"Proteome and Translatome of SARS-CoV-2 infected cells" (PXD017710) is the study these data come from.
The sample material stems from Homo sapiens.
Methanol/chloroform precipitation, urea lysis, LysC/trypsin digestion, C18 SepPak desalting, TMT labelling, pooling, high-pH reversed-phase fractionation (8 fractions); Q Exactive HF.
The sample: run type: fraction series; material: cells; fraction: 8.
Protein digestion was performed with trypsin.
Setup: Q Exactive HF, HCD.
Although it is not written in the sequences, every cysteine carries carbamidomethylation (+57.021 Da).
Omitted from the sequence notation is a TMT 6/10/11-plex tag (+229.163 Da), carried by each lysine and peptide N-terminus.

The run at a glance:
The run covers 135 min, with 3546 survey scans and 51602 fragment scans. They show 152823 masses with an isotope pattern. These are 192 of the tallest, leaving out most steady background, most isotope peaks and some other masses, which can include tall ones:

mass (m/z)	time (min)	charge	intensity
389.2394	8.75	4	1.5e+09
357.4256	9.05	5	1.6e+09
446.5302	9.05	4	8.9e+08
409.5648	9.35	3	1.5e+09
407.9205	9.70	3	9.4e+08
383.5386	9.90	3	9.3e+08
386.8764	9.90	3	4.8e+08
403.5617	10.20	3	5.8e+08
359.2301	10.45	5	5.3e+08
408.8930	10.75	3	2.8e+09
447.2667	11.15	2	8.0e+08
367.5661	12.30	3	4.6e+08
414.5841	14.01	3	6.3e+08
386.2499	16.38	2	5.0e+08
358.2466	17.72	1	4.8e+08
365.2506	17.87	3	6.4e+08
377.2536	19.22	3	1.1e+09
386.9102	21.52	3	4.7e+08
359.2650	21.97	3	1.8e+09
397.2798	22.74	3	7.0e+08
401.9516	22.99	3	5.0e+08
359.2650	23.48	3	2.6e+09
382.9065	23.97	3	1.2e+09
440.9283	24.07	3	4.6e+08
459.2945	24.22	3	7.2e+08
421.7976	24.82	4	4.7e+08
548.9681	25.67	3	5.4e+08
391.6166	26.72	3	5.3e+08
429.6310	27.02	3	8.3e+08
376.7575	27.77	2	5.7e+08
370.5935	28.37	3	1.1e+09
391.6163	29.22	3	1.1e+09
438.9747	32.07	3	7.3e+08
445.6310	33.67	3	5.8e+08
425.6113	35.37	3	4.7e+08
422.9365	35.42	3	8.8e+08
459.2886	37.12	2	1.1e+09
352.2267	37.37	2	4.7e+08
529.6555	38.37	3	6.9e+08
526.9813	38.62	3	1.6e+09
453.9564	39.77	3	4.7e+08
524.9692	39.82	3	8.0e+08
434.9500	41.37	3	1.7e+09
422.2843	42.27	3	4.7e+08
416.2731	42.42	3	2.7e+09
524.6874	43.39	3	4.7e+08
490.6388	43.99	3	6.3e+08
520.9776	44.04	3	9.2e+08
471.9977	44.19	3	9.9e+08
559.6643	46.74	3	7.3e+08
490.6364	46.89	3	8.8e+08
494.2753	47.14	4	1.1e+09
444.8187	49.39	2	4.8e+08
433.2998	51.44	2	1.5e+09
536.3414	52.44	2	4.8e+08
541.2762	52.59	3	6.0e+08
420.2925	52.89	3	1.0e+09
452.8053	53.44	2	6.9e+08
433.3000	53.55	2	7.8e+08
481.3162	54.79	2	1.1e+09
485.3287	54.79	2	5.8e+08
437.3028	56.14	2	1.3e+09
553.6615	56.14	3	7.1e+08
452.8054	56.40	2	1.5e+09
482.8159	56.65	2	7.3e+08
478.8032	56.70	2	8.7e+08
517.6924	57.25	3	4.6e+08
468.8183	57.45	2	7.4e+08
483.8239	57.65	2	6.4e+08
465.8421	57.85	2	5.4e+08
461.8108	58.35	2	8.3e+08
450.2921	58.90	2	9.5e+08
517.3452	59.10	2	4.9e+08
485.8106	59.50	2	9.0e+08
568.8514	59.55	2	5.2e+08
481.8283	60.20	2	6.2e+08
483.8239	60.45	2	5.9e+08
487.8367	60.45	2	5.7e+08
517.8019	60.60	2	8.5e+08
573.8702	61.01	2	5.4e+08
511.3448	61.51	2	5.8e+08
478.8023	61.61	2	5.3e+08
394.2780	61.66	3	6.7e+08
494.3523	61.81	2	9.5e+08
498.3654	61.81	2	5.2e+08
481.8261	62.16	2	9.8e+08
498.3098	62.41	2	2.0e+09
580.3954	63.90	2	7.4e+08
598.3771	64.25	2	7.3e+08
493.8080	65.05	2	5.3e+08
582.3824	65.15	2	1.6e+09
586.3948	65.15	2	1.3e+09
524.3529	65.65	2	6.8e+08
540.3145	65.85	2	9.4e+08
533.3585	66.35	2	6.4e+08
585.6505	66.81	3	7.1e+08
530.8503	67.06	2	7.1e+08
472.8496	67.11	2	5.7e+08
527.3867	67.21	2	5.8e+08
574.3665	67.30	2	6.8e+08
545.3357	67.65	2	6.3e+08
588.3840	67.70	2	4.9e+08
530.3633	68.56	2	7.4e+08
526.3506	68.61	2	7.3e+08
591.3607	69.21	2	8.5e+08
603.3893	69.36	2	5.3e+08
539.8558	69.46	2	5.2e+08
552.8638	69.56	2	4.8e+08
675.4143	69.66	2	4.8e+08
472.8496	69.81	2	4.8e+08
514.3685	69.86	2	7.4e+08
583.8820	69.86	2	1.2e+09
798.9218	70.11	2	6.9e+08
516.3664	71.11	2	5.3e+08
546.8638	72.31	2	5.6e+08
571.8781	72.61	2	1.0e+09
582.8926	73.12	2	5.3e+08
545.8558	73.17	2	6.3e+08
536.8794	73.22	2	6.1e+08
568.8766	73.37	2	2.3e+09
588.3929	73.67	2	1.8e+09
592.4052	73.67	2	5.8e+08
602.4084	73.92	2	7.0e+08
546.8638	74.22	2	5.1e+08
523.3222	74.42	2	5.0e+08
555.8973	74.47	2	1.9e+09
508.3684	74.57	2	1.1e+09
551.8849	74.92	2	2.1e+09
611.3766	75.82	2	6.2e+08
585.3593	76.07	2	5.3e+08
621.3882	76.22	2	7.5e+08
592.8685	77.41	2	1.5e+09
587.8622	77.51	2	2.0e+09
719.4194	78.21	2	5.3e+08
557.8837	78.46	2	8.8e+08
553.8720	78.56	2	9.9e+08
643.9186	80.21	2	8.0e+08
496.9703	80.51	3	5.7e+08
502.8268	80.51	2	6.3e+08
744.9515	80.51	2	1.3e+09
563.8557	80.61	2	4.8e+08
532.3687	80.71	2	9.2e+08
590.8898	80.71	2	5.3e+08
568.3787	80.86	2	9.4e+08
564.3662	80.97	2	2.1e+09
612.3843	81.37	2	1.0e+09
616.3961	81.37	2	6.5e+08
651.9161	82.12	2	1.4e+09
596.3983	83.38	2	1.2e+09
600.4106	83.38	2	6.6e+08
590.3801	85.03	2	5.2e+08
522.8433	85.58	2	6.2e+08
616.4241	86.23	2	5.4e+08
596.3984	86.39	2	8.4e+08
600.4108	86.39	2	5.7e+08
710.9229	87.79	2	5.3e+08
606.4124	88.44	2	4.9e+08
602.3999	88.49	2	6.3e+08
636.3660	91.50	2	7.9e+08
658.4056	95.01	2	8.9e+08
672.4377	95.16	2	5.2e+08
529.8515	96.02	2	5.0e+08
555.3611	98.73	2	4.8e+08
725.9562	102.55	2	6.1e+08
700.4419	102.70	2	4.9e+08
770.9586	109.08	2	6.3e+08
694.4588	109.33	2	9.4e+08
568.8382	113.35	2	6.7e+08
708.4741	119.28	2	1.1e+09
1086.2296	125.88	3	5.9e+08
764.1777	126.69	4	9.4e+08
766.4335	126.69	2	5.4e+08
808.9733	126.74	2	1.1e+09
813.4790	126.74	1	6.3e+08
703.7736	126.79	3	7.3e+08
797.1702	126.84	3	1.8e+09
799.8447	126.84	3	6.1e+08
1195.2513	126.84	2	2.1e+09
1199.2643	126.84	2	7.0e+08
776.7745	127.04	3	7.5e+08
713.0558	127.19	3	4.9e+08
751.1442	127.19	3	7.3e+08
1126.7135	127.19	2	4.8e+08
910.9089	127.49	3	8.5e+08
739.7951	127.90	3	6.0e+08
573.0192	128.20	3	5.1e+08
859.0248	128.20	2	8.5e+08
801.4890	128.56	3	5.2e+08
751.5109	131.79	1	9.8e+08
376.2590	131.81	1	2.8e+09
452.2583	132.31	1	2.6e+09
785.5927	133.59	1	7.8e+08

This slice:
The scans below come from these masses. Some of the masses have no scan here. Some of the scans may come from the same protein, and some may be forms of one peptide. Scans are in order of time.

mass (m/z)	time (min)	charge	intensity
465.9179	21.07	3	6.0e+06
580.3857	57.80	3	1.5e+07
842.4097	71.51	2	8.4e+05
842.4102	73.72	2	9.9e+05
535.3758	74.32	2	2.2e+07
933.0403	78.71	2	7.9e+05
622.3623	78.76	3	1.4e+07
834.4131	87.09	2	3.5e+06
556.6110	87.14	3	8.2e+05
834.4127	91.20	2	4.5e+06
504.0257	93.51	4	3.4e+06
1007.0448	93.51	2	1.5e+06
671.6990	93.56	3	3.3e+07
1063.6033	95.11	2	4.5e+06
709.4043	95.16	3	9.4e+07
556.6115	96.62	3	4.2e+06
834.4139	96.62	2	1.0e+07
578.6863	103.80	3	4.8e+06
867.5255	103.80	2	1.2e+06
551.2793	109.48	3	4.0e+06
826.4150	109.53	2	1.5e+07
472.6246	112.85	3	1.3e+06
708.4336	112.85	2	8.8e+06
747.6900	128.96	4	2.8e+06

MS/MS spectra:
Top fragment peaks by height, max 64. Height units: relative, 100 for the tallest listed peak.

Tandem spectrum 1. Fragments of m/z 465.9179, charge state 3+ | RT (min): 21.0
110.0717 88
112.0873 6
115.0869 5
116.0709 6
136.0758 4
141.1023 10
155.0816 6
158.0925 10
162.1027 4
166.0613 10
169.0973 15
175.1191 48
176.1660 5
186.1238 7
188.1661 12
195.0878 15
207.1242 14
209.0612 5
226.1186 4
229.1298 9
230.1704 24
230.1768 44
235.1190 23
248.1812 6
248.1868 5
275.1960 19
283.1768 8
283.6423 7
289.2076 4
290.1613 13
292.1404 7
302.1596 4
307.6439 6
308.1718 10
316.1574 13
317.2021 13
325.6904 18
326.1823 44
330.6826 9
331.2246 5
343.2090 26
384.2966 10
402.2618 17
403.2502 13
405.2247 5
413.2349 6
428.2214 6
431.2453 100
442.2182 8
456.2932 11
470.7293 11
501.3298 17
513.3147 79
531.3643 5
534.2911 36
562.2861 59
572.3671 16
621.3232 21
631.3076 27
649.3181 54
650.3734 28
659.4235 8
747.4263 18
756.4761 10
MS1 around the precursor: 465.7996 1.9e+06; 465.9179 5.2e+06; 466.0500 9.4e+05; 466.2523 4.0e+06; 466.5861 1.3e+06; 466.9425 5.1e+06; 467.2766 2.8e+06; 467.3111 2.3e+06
Interpreted peaks: 175.1191 [y1 +R] | 343.2090 [y3 +PA] | 456.2932 [y4 +L] | 513.3147 [y5 +G] | 650.3734 [y6 +H] | 325.6904 [y6^2+] | 747.4263 [y7 +P] | 317.2021 [b1 +S] | 431.2453 [b2 +N] | 562.2861 [b3 +M] | 649.3181 [b4 +S] | 442.2182 [b6^2+ +PH] | 470.7293 [b7^2+ +G] | 158.0925 [y1-NH3] | 229.1298 [y2-NH3] | 326.1823 [y3-NH3] | 413.2349 [b2-H2O] | 631.3076 [b4-H2O] | 289.2076 [a1] | 403.2502 [a2] | 534.2911 [a3] | 621.3232 [a4] | 141.1023 [internal PA-CO] | 169.0973 [internal PA] | 195.0878 [internal HG] | 207.1242 [internal PH-CO] | 235.1190 [internal PH] | 292.1404 [internal PHG] | 308.1718 [internal HGL] | 405.2247 [internal PHGL] | 110.0717 [H immonium] | 112.0873 [R-NH3 immonium] | 230.1704 [whole tag]
Hits:
1. SNMSPHGLPAR, 99%

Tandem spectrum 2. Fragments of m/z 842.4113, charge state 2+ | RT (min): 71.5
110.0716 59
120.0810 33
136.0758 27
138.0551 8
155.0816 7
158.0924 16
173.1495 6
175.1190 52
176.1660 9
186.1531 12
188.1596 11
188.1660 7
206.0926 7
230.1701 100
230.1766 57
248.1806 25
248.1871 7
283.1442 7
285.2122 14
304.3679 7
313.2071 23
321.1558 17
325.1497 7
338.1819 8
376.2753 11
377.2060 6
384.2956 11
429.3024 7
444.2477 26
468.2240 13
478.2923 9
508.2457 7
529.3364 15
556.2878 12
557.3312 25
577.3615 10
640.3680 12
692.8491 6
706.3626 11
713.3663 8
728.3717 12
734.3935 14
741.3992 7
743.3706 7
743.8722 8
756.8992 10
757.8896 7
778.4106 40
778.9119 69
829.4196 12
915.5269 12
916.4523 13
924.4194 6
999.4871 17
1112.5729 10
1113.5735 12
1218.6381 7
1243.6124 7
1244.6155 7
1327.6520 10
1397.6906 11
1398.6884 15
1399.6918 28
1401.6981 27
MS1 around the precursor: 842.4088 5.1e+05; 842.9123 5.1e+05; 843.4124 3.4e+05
Interpreted peaks: 175.1190 [y1 +R] | 338.1819 [y2 +Y] | 556.2878 [y4 +AF] | 728.3717 [y6 +AT] | 829.4196 [y7 +T] | 916.4523 [y8 +S] | 377.2060 [b1 +M[Oxidation]] | 508.2457 [b2 +M] | 158.0924 [y1-NH3] | 321.1558 [y2-NH3] | 468.2240 [y3-NH3] | 999.4871 [y9-CH4SO] | 1112.5729 [y10-CH4SO] | 1243.6124 [y11-CH4SO] | 444.2477 [b2-CH4SO] | 557.3312 [b3-CH4SO] | 120.0810 [F immonium] | 136.0758 [Y immonium] | 230.1701 [whole tag] | 1113.5735 [y10-CH4SO isotope] | 1244.6155 [y11-CH4SO isotope]
Hits:
1. M[Oxidation]MLM[Oxidation]STATAFYR, 90%
2. M[Oxidation]M[Oxidation]LMSTATAFYR, 5%

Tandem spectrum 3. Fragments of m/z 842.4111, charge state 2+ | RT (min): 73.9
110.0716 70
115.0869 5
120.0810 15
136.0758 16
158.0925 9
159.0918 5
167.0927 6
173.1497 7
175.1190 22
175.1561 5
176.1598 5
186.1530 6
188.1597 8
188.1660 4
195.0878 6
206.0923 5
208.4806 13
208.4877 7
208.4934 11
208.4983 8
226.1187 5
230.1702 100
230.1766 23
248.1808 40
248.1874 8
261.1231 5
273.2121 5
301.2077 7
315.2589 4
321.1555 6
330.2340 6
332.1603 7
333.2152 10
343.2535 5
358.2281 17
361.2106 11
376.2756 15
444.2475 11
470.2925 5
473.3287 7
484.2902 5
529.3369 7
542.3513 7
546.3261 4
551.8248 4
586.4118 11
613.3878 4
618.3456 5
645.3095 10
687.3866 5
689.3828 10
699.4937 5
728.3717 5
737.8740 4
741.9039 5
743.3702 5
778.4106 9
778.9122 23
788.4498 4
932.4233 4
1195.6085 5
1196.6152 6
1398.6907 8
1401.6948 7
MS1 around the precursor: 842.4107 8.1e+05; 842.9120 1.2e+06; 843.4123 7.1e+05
Interpreted peaks: 175.1190 [y1 +R] | 728.3717 [y6] | 361.2106 [b1 +M] | 158.0925 [y1-NH3] | 321.1555 [y2-NH3] | 444.2475 [b2-CH4SO] | 333.2152 [a1] | 120.0810 [F immonium] | 136.0758 [Y immonium] | 230.1702 [whole tag]
Hits:
1. MM[Oxidation]LM[Oxidation]STATAFYR, 80%

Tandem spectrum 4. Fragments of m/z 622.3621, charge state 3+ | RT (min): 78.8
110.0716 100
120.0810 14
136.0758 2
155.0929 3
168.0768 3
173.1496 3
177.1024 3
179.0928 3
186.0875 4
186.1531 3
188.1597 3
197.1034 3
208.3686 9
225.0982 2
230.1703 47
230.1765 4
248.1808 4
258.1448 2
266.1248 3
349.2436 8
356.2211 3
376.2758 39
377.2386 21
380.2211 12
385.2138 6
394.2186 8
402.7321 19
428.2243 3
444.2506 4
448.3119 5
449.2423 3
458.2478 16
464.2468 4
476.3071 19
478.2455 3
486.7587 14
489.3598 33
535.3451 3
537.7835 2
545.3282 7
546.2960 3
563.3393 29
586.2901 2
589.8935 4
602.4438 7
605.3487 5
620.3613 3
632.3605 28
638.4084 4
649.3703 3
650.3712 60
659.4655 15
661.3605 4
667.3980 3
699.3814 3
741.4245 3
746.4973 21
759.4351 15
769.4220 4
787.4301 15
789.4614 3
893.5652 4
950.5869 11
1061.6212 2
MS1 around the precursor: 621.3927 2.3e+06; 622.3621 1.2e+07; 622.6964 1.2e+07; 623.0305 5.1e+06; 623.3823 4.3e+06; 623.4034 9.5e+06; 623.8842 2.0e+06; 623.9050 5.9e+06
Interpreted peaks: 376.2758 [y1 +K] | 489.3598 [y2 +L] | 602.4438 [y3 +I] | 659.4655 [y4 +G] | 746.4973 [y5 +S] | 893.5652 [y6 +F] | 950.5869 [y7 +G] | 377.2386 [b1 +F] | 476.3071 [b2 +V] | 563.3393 [b3 +S] | 650.3712 [b4 +S] | 787.4301 [b5 +H] | 394.2186 [b5^2+] | 458.2478 [b6^2+ +Q] | 486.7587 [b7^2+ +G] | 1061.6212 [y8-NH3] | 545.3282 [b3-H2O] | 632.3605 [b4-H2O] | 769.4220 [b5-H2O] | 385.2138 [b5-H2O^2+] | 449.2423 [b6-H2O^2+] | 478.2455 [b7-NH3^2+] | 349.2436 [a1] | 448.3119 [a2] | 535.3451 [a3] | 759.4351 [a5] | 186.0875 [internal QG] | 197.1034 [internal SH-CO] | 225.0982 [internal SH] | 258.1448 [internal SGI] | 266.1248 [internal HQ] | 110.0716 [H immonium] | 120.0810 [F immonium] | 230.1703 [whole tag]
Hits:
1. FVSSHQGFSGILK, 99%

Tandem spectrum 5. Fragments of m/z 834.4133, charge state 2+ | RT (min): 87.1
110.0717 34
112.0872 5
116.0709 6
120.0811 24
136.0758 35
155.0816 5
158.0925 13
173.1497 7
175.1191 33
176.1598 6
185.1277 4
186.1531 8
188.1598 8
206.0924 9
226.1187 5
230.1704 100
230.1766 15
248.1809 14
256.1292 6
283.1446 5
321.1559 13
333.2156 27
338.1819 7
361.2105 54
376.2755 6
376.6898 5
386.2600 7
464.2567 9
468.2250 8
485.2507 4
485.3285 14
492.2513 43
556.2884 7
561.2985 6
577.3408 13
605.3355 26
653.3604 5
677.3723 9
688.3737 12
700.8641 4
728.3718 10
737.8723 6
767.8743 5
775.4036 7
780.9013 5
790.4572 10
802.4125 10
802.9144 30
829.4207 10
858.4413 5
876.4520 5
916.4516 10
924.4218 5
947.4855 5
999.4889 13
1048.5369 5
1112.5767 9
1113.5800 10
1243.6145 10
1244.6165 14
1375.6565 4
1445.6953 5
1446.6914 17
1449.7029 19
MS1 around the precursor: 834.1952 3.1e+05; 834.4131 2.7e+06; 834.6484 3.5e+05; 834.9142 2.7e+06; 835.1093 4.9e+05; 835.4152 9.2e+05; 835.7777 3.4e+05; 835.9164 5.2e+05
Against scan 2, this peptide measures about 16.00 Da lighter. The peaks in common include that scan's y1, y2, y4, y6, y7 and y8. Shifted by that mass: scan 2's b1 to 361.2105, b2 to 492.2513.
Interpreted peaks: 175.1191 [y1 +R] | 338.1819 [y2 +Y] | 485.2507 [y3 +F] | 556.2884 [y4 +A] | 728.3718 [y6 +AT] | 829.4207 [y7 +T] | 916.4516 [y8 +S] | 361.2105 [b1 +M] | 492.2513 [b2 +M] | 605.3355 [b3 +L] | 158.0925 [y1-NH3] | 321.1559 [y2-NH3] | 468.2250 [y3-NH3] | 999.4889 [y9-CH4SO] | 1112.5767 [y10-CH4SO] | 1243.6145 [y11-CH4SO] | 688.3737 [b4-CH4SO] | 775.4036 [b5-CH4SO] | 876.4520 [b6-CH4SO] | 947.4855 [b7-CH4SO] | 1048.5369 [b8-CH4SO] | 333.2156 [a1] | 464.2567 [a2] | 577.3408 [a3] | 802.4125 [precursor-CH4SO^2+] | 112.0872 [R-NH3 immonium] | 120.0811 [F immonium] | 136.0758 [Y immonium] | 230.1704 [whole tag] | 1113.5800 [y10-CH4SO isotope] | 1244.6165 [y11-CH4SO isotope]
Hits:
1. MMLM[Oxidation]STATAFYR, 99%

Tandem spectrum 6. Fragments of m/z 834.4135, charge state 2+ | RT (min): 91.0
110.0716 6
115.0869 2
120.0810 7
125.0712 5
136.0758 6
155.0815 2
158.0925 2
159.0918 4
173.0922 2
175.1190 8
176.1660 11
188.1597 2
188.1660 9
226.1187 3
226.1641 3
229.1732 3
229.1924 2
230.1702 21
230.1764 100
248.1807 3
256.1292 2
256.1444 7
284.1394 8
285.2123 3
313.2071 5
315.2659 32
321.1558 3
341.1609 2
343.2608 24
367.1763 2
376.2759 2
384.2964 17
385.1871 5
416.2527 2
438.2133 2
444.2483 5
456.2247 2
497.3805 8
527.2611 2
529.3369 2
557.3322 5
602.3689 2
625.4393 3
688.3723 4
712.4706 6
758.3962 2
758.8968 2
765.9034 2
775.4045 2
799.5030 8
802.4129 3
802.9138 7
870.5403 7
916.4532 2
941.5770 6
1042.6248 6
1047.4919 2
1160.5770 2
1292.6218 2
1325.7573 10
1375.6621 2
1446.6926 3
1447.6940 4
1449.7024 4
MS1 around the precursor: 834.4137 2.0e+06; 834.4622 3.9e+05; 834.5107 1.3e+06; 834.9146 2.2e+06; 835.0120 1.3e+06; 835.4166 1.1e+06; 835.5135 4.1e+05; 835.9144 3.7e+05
Interpreted peaks: 175.1190 [y1 +R] | 916.4532 [y8] | 1047.4919 [y9 +M] | 1160.5770 [y10 +L] | 158.0925 [y1-NH3] | 321.1558 [y2-NH3] | 444.2483 [b2-CH4SO] | 557.3322 [b3-CH4SO] | 688.3723 [b4-CH4SO] | 775.4045 [b5-CH4SO] | 802.4129 [precursor-CH4SO^2+] | 120.0810 [F immonium] | 136.0758 [Y immonium] | 230.1702 [whole tag]
Hits:
1. M[Oxidation]MLMSTATAFYR, 70%
2. MM[Oxidation]LMSTATAFYR, 20%

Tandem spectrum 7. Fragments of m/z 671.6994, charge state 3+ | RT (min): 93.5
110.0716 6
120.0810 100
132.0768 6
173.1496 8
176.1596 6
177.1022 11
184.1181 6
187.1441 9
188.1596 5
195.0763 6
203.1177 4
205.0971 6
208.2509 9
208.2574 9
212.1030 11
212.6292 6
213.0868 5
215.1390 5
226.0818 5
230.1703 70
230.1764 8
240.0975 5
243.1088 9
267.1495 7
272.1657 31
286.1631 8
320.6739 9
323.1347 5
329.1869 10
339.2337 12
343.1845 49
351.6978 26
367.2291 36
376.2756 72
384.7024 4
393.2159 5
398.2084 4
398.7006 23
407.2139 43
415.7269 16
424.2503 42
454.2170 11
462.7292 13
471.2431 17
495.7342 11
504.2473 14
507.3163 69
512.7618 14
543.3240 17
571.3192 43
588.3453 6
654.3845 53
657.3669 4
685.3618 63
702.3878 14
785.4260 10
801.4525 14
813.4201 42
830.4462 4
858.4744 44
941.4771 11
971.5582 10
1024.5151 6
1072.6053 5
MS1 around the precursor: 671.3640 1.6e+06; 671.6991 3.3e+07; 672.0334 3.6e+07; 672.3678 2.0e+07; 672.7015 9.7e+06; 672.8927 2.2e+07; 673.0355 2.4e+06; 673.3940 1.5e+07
Interpreted peaks: 376.2756 [y1 +K] | 507.3163 [y2 +M] | 654.3845 [y3 +F] | 801.4525 [y4 +F] | 858.4744 [y5 +G] | 971.5582 [y6 +L] | 1072.6053 [y7 +T] | 367.2291 [b1 +H] | 184.1181 [b1^2+] | 424.2503 [b2 +G] | 212.6292 [b2^2+] | 571.3192 [b3 +F] | 286.1631 [b3^2+] | 685.3618 [b4 +N] | 343.1845 [b4^2+] | 813.4201 [b5 +Q] | 407.2139 [b5^2+] | 941.4771 [b6 +Q] | 471.2431 [b6^2+] | 398.2084 [b5-H2O^2+] | 398.7006 [b5-NH3^2+] | 462.7292 [b6-NH3^2+] | 1024.5151 [b7-H2O] | 512.7618 [b7-H2O^2+] | 339.2337 [a1] | 543.3240 [a3] | 657.3669 [a4] | 785.4260 [a5] | 177.1022 [internal GF-CO] | 187.1441 [internal TL-CO] | 205.0971 [internal GF] | 215.1390 [internal TL] | 243.1088 [internal NQ] | 110.0716 [H immonium] | 120.0810 [F immonium] | 230.1703 [whole tag]
Hits:
1. HGFNQQTLGFFMK, 99%

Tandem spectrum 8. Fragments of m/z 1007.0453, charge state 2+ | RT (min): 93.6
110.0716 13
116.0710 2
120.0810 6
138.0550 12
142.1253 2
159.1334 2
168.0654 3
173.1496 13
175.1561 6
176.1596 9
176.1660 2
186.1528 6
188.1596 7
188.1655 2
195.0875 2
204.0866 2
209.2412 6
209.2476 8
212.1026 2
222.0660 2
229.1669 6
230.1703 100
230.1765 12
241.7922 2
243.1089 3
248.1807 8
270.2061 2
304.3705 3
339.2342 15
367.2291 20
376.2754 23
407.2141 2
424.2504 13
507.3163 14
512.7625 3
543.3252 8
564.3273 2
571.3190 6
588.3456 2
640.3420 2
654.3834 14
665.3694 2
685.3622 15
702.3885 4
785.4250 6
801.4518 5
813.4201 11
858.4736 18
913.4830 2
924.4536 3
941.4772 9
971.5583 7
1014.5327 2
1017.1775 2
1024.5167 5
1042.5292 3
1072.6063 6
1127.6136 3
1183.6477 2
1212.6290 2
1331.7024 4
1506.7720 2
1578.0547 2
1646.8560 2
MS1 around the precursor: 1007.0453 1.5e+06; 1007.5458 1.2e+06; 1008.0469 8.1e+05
Same neutral mass as scan 7, in a different charge state and at about the same time. The peaks in common include scan 7's b6, y1, y2, y3, y4, y5, y6 and y7.
Interpreted peaks: 376.2754 [y1 +K] | 507.3163 [y2 +M] | 654.3834 [y3 +F] | 801.4518 [y4 +F] | 858.4736 [y5 +G] | 971.5583 [y6 +L] | 1072.6063 [y7 +T] | 1646.8560 [y12] | 367.2291 [b1 +H] | 424.2504 [b2 +G] | 571.3190 [b3 +F] | 685.3622 [b4 +N] | 813.4201 [b5 +Q] | 941.4772 [b6 +Q] | 1042.5292 [b7 +T] | 1212.6290 [b9 +LG] | 1506.7720 [b11 +FF] | 1183.6477 [y8-NH3] | 924.4536 [b6-NH3] | 1024.5167 [b7-H2O] | 512.7625 [b7-H2O^2+] | 339.2342 [a1] | 543.3252 [a3] | 785.4250 [a5] | 913.4830 [a6] | 1014.5327 [a7] | 243.1089 [internal NQ] | 110.0716 [H immonium] | 120.0810 [F immonium] | 230.1703 [whole tag]
Hits:
1. HGFNQQTLGFFMK, 99%

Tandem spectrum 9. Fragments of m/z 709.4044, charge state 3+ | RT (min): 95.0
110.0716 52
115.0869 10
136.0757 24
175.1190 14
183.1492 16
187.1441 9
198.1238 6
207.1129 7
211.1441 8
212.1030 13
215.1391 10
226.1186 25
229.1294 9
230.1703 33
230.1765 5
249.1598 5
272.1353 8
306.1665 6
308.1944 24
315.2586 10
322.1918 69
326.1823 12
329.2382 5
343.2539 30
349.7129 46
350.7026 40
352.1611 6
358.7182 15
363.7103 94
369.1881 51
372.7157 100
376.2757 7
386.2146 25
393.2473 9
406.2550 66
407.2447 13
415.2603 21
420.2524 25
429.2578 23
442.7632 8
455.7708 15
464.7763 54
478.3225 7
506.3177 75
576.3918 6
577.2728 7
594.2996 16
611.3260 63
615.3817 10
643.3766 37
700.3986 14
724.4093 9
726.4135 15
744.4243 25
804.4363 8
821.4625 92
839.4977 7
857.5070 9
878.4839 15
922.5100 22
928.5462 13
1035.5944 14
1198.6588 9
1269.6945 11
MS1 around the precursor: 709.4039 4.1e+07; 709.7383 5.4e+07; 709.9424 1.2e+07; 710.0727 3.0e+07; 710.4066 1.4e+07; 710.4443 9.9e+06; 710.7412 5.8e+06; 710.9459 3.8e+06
Interpreted peaks: 175.1190 [y1 +R] | 386.2146 [y3 +PN] | 611.3260 [y5 +PQ] | 306.1665 [y5^2+] | 724.4093 [y6 +L] | 821.4625 [y7 +P] | 922.5100 [y8 +T] | 1035.5944 [y9 +L] | 1198.6588 [y10 +Y] | 1269.6945 [y11 +A] | 343.2539 [b1 +I] | 506.3177 [b2 +Y] | 643.3766 [b3 +H] | 322.1918 [b3^2+] | 744.4243 [b4 +T] | 372.7157 [b4^2+] | 857.5070 [b5 +I] | 429.2578 [b5^2+] | 928.5462 [b6 +A] | 464.7763 [b6^2+] | 272.1353 [y2-NH3] | 369.1881 [y3-NH3] | 594.2996 [y5-NH3] | 804.4363 [y7-NH3] | 726.4135 [b4-H2O] | 363.7103 [b4-H2O^2+] | 839.4977 [b5-H2O] | 420.2524 [b5-H2O^2+] | 455.7708 [b6-H2O^2+] | 315.2586 [a1] | 478.3225 [a2] | 615.3817 [a3] | 183.1492 [internal PL-CO] | 187.1441 [internal TI-CO] | 198.1238 [internal PQ-CO] | 211.1441 [internal PL] | 212.1030 [internal PN] | 215.1391 [internal TI] | 226.1186 [internal PQ] | 308.1944 [internal PLP] | 110.0716 [H immonium] | 136.0757 [Y immonium] | 230.1703 [whole tag]
Hits:
1. IYHTIAYLTPLPQPNR, 99%

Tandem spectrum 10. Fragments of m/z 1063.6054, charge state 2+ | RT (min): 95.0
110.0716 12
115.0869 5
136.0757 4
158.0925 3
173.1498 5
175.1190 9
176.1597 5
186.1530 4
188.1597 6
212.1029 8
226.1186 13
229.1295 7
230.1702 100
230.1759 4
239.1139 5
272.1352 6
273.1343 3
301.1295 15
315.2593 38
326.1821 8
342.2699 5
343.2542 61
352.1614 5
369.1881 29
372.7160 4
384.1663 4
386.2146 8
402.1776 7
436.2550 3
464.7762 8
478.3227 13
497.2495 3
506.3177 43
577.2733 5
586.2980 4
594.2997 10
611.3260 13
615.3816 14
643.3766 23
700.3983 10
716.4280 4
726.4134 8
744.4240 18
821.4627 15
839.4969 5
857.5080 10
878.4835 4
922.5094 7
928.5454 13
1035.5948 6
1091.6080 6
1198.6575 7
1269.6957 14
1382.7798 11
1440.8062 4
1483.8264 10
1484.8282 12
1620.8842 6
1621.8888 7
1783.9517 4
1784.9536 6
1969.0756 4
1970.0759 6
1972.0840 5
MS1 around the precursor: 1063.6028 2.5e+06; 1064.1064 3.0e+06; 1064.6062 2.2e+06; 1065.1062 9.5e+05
Same neutral mass as scan 9, in a different charge state and at about the same time. Shared peaks include scan 9's y1, y3, y5, y7, y8, y9, y10 and y11.
Interpreted peaks: 175.1190 [y1 +R] | 386.2146 [y3 +PN] | 611.3260 [y5 +PQ] | 821.4627 [y7 +PL] | 922.5094 [y8 +T] | 1035.5948 [y9 +L] | 1198.6575 [y10 +Y] | 1269.6957 [y11 +A] | 1382.7798 [y12 +I] | 1483.8264 [y13 +T] | 1620.8842 [y14 +H] | 1783.9517 [y15 +Y] | 343.2542 [b1 +I] | 506.3177 [b2 +Y] | 643.3766 [b3 +H] | 744.4240 [b4 +T] | 857.5080 [b5 +I] | 928.5454 [b6 +A] | 1091.6080 [b7 +Y] | 158.0925 [y1-NH3] | 272.1352 [y2-NH3] | 369.1881 [y3-NH3] | 497.2495 [y4-NH3] | 594.2997 [y5-NH3] | 726.4134 [b4-H2O] | 839.4969 [b5-H2O] | 315.2593 [a1] | 478.3227 [a2] | 615.3816 [a3] | 716.4280 [a4] | 212.1029 [internal PN] | 226.1186 [internal PQ] | 239.1139 [internal HT] | 273.1343 [internal YH-CO] | 301.1295 [internal YH] | 384.1663 [internal YHT-H2O] | 402.1776 [internal YHT] | 436.2550 [internal PLPQ] | 110.0716 [H immonium] | 136.0757 [Y immonium] | 230.1702 [whole tag] | 1484.8282 [y13 isotope] | 1621.8888 [y14 isotope] | 1784.9536 [y15 isotope]
Hits:
1. IYHTIAYLTPLPQPNR, 99%

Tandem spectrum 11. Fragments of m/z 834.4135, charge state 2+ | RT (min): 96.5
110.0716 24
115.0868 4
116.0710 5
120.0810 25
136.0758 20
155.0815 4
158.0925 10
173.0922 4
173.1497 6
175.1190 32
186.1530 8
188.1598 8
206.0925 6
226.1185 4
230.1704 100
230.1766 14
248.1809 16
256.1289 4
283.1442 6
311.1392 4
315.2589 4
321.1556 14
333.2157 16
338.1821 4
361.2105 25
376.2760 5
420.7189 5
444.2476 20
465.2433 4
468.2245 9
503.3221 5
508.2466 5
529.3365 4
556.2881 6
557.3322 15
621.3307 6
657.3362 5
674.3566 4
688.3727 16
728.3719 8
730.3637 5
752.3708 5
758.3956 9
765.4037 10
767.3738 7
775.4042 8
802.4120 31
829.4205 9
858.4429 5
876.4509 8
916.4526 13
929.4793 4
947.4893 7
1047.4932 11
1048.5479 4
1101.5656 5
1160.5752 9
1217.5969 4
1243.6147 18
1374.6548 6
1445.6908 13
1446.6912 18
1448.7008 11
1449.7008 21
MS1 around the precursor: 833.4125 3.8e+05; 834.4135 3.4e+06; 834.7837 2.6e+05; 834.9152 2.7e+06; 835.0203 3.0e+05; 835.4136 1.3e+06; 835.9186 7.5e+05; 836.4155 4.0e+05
Same precursor as scan 5, but 9 min later. A modification may sit on another residue here, which would move the fragments between the two sites. Shared peaks include that scan's b1, y1, y2, y4, y6, y7 and y8.
Interpreted peaks: 175.1190 [y1 +R] | 338.1821 [y2 +Y] | 556.2881 [y4 +AF] | 657.3362 [y5 +T] | 728.3719 [y6 +A] | 829.4205 [y7 +T] | 916.4526 [y8 +S] | 1047.4932 [y9 +M] | 1160.5752 [y10 +L] | 361.2105 [b1 +M] | 508.2466 [b2 +M[Oxidation]] | 621.3307 [b3 +L] | 752.3708 [b4 +M] | 158.0925 [y1-NH3] | 321.1556 [y2-NH3] | 468.2245 [y3-NH3] | 1243.6147 [y11-CH4SO] | 444.2476 [b2-CH4SO] | 557.3322 [b3-CH4SO] | 688.3727 [b4-CH4SO] | 775.4042 [b5-CH4SO] | 876.4509 [b6-CH4SO] | 947.4893 [b7-CH4SO] | 333.2157 [a1] | 802.4120 [precursor-CH4SO^2+] | 120.0810 [F immonium] | 136.0758 [Y immonium] | 230.1704 [whole tag]
Hits:
1. MM[Oxidation]LMSTATAFYR, 98%

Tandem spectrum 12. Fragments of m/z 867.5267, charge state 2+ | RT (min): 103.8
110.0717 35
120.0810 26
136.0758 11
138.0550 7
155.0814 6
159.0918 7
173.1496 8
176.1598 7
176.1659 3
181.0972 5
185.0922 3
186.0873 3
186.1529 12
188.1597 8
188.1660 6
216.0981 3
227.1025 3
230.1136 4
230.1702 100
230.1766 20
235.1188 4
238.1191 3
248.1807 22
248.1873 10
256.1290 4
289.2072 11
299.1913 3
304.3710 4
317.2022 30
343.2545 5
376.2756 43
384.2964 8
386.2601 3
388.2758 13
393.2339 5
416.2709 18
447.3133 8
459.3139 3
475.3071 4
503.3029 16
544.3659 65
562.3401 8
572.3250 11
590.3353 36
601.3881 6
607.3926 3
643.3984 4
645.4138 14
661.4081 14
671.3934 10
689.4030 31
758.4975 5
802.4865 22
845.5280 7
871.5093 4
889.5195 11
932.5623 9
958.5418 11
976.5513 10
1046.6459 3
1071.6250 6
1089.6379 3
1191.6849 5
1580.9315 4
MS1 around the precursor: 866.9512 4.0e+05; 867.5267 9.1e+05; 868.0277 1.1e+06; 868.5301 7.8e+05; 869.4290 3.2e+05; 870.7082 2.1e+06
Interpreted peaks: 376.2756 [y1 +K] | 447.3133 [y2 +A] | 544.3659 [y3 +P] | 645.4138 [y4 +T] | 758.4975 [y5 +L] | 845.5280 [y6 +S] | 932.5623 [y7 +S] | 317.2022 [b1 +S] | 416.2709 [b2 +V] | 503.3029 [b3 +S] | 590.3353 [b4 +S] | 689.4030 [b5 +V] | 802.4865 [b6 +L] | 889.5195 [b7 +S] | 976.5513 [b8 +S] | 1089.6379 [b9 +L] | 572.3250 [b4-H2O] | 671.3934 [b5-H2O] | 871.5093 [b7-H2O] | 958.5418 [b8-H2O] | 1071.6250 [b9-H2O] | 289.2072 [a1] | 388.2758 [a2] | 475.3071 [a3] | 562.3401 [a4] | 661.4081 [a5] | 230.1702 [whole tag]
Hits:
1. SVSSVLSSLTPAK, 99%

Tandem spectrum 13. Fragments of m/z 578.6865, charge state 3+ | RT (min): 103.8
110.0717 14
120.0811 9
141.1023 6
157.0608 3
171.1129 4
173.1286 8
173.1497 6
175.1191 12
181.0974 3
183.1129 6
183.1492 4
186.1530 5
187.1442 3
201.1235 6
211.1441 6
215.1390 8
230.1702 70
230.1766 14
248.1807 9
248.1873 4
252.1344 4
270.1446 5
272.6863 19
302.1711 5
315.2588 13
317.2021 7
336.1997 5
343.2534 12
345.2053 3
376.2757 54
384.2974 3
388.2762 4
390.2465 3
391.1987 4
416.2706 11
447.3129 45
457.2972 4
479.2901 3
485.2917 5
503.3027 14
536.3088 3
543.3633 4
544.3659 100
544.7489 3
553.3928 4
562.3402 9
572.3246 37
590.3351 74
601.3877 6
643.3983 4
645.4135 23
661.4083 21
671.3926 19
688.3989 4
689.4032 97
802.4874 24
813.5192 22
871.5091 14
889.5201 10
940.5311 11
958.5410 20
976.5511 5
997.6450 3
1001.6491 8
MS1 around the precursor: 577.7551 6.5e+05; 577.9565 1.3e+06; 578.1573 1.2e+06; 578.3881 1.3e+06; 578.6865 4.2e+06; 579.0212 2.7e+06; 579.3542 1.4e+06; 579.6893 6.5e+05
The same neutral mass as scan 12, at another charge and at about the same time. Shared peaks include scan 12's b5, b6, b7, b8, y1, y2, y3 and y4.
Interpreted peaks: 376.2757 [y1 +K] | 447.3129 [y2 +A] | 544.3659 [y3 +P] | 272.6863 [y3^2+] | 645.4135 [y4 +T] | 317.2021 [b1 +S] | 416.2706 [b2 +V] | 503.3027 [b3 +S] | 590.3351 [b4 +S] | 689.4032 [b5 +V] | 802.4874 [b6 +L] | 889.5201 [b7 +S] | 976.5511 [b8 +S] | 485.2917 [b3-H2O] | 572.3246 [b4-H2O] | 671.3926 [b5-H2O] | 871.5091 [b7-H2O] | 958.5410 [b8-H2O] | 388.2762 [a2] | 562.3402 [a4] | 661.4083 [a5] | 173.1286 [internal LS-CO] | 183.1129 [internal LS-H2O] | 187.1442 [internal LT-CO] | 201.1235 [internal LS] | 215.1390 [internal LT] | 252.1344 [internal TPA-H2O] | 270.1446 [internal TPA] | 302.1711 [internal SLT] | 230.1702 [whole tag]
Hits:
1. SVSSVLSSLTPAK, 99%

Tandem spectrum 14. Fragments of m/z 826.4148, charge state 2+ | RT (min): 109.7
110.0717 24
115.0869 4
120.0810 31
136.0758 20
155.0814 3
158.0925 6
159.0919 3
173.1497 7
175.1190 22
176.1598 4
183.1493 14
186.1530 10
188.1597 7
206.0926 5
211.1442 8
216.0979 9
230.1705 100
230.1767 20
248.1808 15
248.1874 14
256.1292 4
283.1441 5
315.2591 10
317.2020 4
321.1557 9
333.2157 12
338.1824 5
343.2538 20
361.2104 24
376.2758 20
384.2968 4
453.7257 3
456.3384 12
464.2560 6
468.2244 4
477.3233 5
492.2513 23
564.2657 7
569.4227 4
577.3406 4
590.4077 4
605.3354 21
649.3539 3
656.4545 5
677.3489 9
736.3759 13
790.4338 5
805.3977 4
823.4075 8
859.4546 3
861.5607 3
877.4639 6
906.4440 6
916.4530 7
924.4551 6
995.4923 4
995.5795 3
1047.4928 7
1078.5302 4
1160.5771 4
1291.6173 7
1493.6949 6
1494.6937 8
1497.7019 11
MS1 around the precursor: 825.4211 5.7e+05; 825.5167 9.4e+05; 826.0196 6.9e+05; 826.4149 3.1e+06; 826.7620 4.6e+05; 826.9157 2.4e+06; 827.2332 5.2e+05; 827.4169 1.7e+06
Compared with scan 5, the neutral mass is about 16.00 Da lighter. Shared peaks include scan 5's b1, b2, b3, y1, y2 and y8.
Interpreted peaks: 175.1190 [y1 +R] | 338.1824 [y2 +Y] | 916.4530 [y8] | 1047.4928 [y9 +M] | 1160.5771 [y10 +L] | 1291.6173 [y11 +M] | 361.2104 [b1 +M] | 492.2513 [b2 +M] | 605.3354 [b3 +L] | 736.3759 [b4 +M] | 823.4075 [b5 +S] | 924.4551 [b6 +T] | 995.4923 [b7 +A] | 158.0925 [y1-NH3] | 321.1557 [y2-NH3] | 468.2244 [y3-NH3] | 805.3977 [b5-H2O] | 906.4440 [b6-H2O] | 1078.5302 [b8-H2O] | 333.2157 [a1] | 464.2560 [a2] | 577.3406 [a3] | 120.0810 [F immonium] | 136.0758 [Y immonium] | 230.1705 [whole tag]
Hits:
1. MMLMSTATAFYR, 99%

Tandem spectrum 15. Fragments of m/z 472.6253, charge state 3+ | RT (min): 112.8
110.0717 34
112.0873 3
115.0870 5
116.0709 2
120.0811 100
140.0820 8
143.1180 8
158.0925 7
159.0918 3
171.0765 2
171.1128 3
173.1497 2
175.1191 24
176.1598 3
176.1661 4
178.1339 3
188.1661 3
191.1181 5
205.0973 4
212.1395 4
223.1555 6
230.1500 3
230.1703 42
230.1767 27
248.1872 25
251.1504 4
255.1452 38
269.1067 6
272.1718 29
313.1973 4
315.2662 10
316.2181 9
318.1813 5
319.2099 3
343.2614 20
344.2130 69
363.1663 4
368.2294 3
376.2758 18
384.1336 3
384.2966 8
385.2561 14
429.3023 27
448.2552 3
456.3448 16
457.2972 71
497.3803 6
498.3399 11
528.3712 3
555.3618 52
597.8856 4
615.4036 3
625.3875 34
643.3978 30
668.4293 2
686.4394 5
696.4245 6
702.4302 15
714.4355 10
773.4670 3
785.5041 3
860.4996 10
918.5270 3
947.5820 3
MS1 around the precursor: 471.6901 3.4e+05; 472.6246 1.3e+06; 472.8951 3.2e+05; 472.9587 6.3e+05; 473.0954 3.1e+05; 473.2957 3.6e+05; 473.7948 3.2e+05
Interpreted peaks: 175.1191 [y1 +R] | 272.1718 [y2 +P] | 385.2561 [y3 +I] | 498.3399 [y4 +I] | 555.3618 [y5 +G] | 702.4302 [y6 +F] | 773.4670 [y7 +A] | 860.4996 [y8 +S] | 344.2130 [b1 +N] | 457.2972 [b2 +I] | 643.3978 [b4 +VS] | 714.4355 [b5 +A] | 918.5270 [b7 +FG] | 158.0925 [y1-NH3] | 255.1452 [y2-NH3] | 368.2294 [y3-NH3] | 625.3875 [b4-H2O] | 696.4245 [b5-H2O] | 316.2181 [a1] | 429.3023 [a2] | 528.3712 [a3] | 615.4036 [a4] | 686.4394 [a5] | 143.1180 [internal GI-CO] | 171.1128 [internal GI] | 205.0973 [internal FG] | 318.1813 [internal FGI] | 363.1663 [internal SAFG] | 112.0873 [R-NH3 immonium] | 120.0811 [F immonium] | 230.1703 [whole tag]
Hits:
1. NIVSAFGIIPR, 99%

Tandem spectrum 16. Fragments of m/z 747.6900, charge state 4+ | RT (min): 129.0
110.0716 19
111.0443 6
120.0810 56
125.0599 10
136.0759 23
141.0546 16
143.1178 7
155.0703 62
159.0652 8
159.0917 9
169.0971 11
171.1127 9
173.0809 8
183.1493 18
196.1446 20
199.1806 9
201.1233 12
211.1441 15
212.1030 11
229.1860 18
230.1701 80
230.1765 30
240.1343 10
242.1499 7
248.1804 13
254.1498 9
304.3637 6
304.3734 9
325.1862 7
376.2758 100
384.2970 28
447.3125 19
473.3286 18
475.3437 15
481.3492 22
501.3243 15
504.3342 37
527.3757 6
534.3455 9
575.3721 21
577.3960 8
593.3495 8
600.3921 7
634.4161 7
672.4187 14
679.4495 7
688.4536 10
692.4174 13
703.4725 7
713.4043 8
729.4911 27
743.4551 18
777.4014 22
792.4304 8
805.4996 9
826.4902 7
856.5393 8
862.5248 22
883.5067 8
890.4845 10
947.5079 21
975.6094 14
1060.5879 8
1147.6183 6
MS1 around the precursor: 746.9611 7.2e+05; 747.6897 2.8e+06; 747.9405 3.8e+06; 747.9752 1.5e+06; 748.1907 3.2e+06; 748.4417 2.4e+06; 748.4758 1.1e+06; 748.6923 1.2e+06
Interpreted peaks: 376.2758 [y1 +K] | 447.3125 [y2 +A] | 504.3342 [y3 +G] | 575.3721 [y4 +A] | 688.4536 [y5 +L] | 672.4187 [y11^2+] | 501.3243 [b3 +GTL] | 777.4014 [b5 +M[Oxidation]E] | 890.4845 [b6 +L] | 947.5079 [b7 +G] | 1060.5879 [b8 +I] | 1147.6183 [b9 +S] | 713.4043 [b5-CH4SO] | 826.4902 [b6-CH4SO] | 883.5067 [b7-CH4SO] | 473.3286 [a3] | 242.1499 [internal LAG] | 230.1701 [whole tag]
Hits:
1. GTLM[Oxidation]ELGISPIVTSGLIMQLLAGAK, 99%

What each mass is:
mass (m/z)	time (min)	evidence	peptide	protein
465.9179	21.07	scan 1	SNMSPHGLPAR	MTA1
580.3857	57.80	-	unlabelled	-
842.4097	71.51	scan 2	M[Oxidation]MLM[Oxidation]STATAFYR (site uncertain)	MGST1
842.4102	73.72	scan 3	MM[Oxidation]LM[Oxidation]STATAFYR (uncertain)	MGST1, if the peptide is right
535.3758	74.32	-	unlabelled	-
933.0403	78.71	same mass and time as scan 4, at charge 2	FVSSHQGFSGILK	PUS7
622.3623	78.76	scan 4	FVSSHQGFSGILK	PUS7
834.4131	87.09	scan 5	MMLM[Oxidation]STATAFYR	MGST1
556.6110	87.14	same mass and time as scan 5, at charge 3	MMLM[Oxidation]STATAFYR	MGST1
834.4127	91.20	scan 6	M[Oxidation]MLMSTATAFYR (site uncertain)	MGST1
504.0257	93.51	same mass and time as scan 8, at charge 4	HGFNQQTLGFFMK	ZMPSTE24
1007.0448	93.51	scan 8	HGFNQQTLGFFMK	ZMPSTE24
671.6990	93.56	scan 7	HGFNQQTLGFFMK	ZMPSTE24
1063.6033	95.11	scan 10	IYHTIAYLTPLPQPNR	MGST1
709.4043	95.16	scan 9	IYHTIAYLTPLPQPNR	MGST1
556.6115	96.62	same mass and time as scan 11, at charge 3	MM[Oxidation]LMSTATAFYR	MGST1
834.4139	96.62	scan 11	MM[Oxidation]LMSTATAFYR	MGST1
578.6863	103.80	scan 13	SVSSVLSSLTPAK	MTA1
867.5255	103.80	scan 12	SVSSVLSSLTPAK	MTA1
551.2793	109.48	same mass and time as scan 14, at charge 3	MMLMSTATAFYR	MGST1
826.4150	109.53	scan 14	MMLMSTATAFYR	MGST1
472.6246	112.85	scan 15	NIVSAFGIIPR	PUS7
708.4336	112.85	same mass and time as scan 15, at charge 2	NIVSAFGIIPR	PUS7
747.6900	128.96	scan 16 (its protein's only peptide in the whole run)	GTLM[Oxidation]ELGISPIVTSGLIMQLLAGAK	SEC61A1 (or a close relative) (rests on one peptide)

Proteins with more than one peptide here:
- Scans 1, 12 and 13: 2 peptides of Metastasis-associated protein MTA1 (MTA1, Q13330). These scans cover residues 446-456 and 555-567 of its 715 residues.
- Scans 2, 5, 6, 9, 10, 11 and 14: 2 peptides of Microsomal glutathione S-transferase 1 (MGST1, P10620). These scans cover residues 27-38 and 115-130 of its 155 residues. Scan 3 may belong here too.
- Scans 4 and 15: 2 peptides of Pseudouridylate synthase 7 homolog (PUS7, Q96PZ0). These scans cover residues 119-131 and 459-469 of its 661 residues.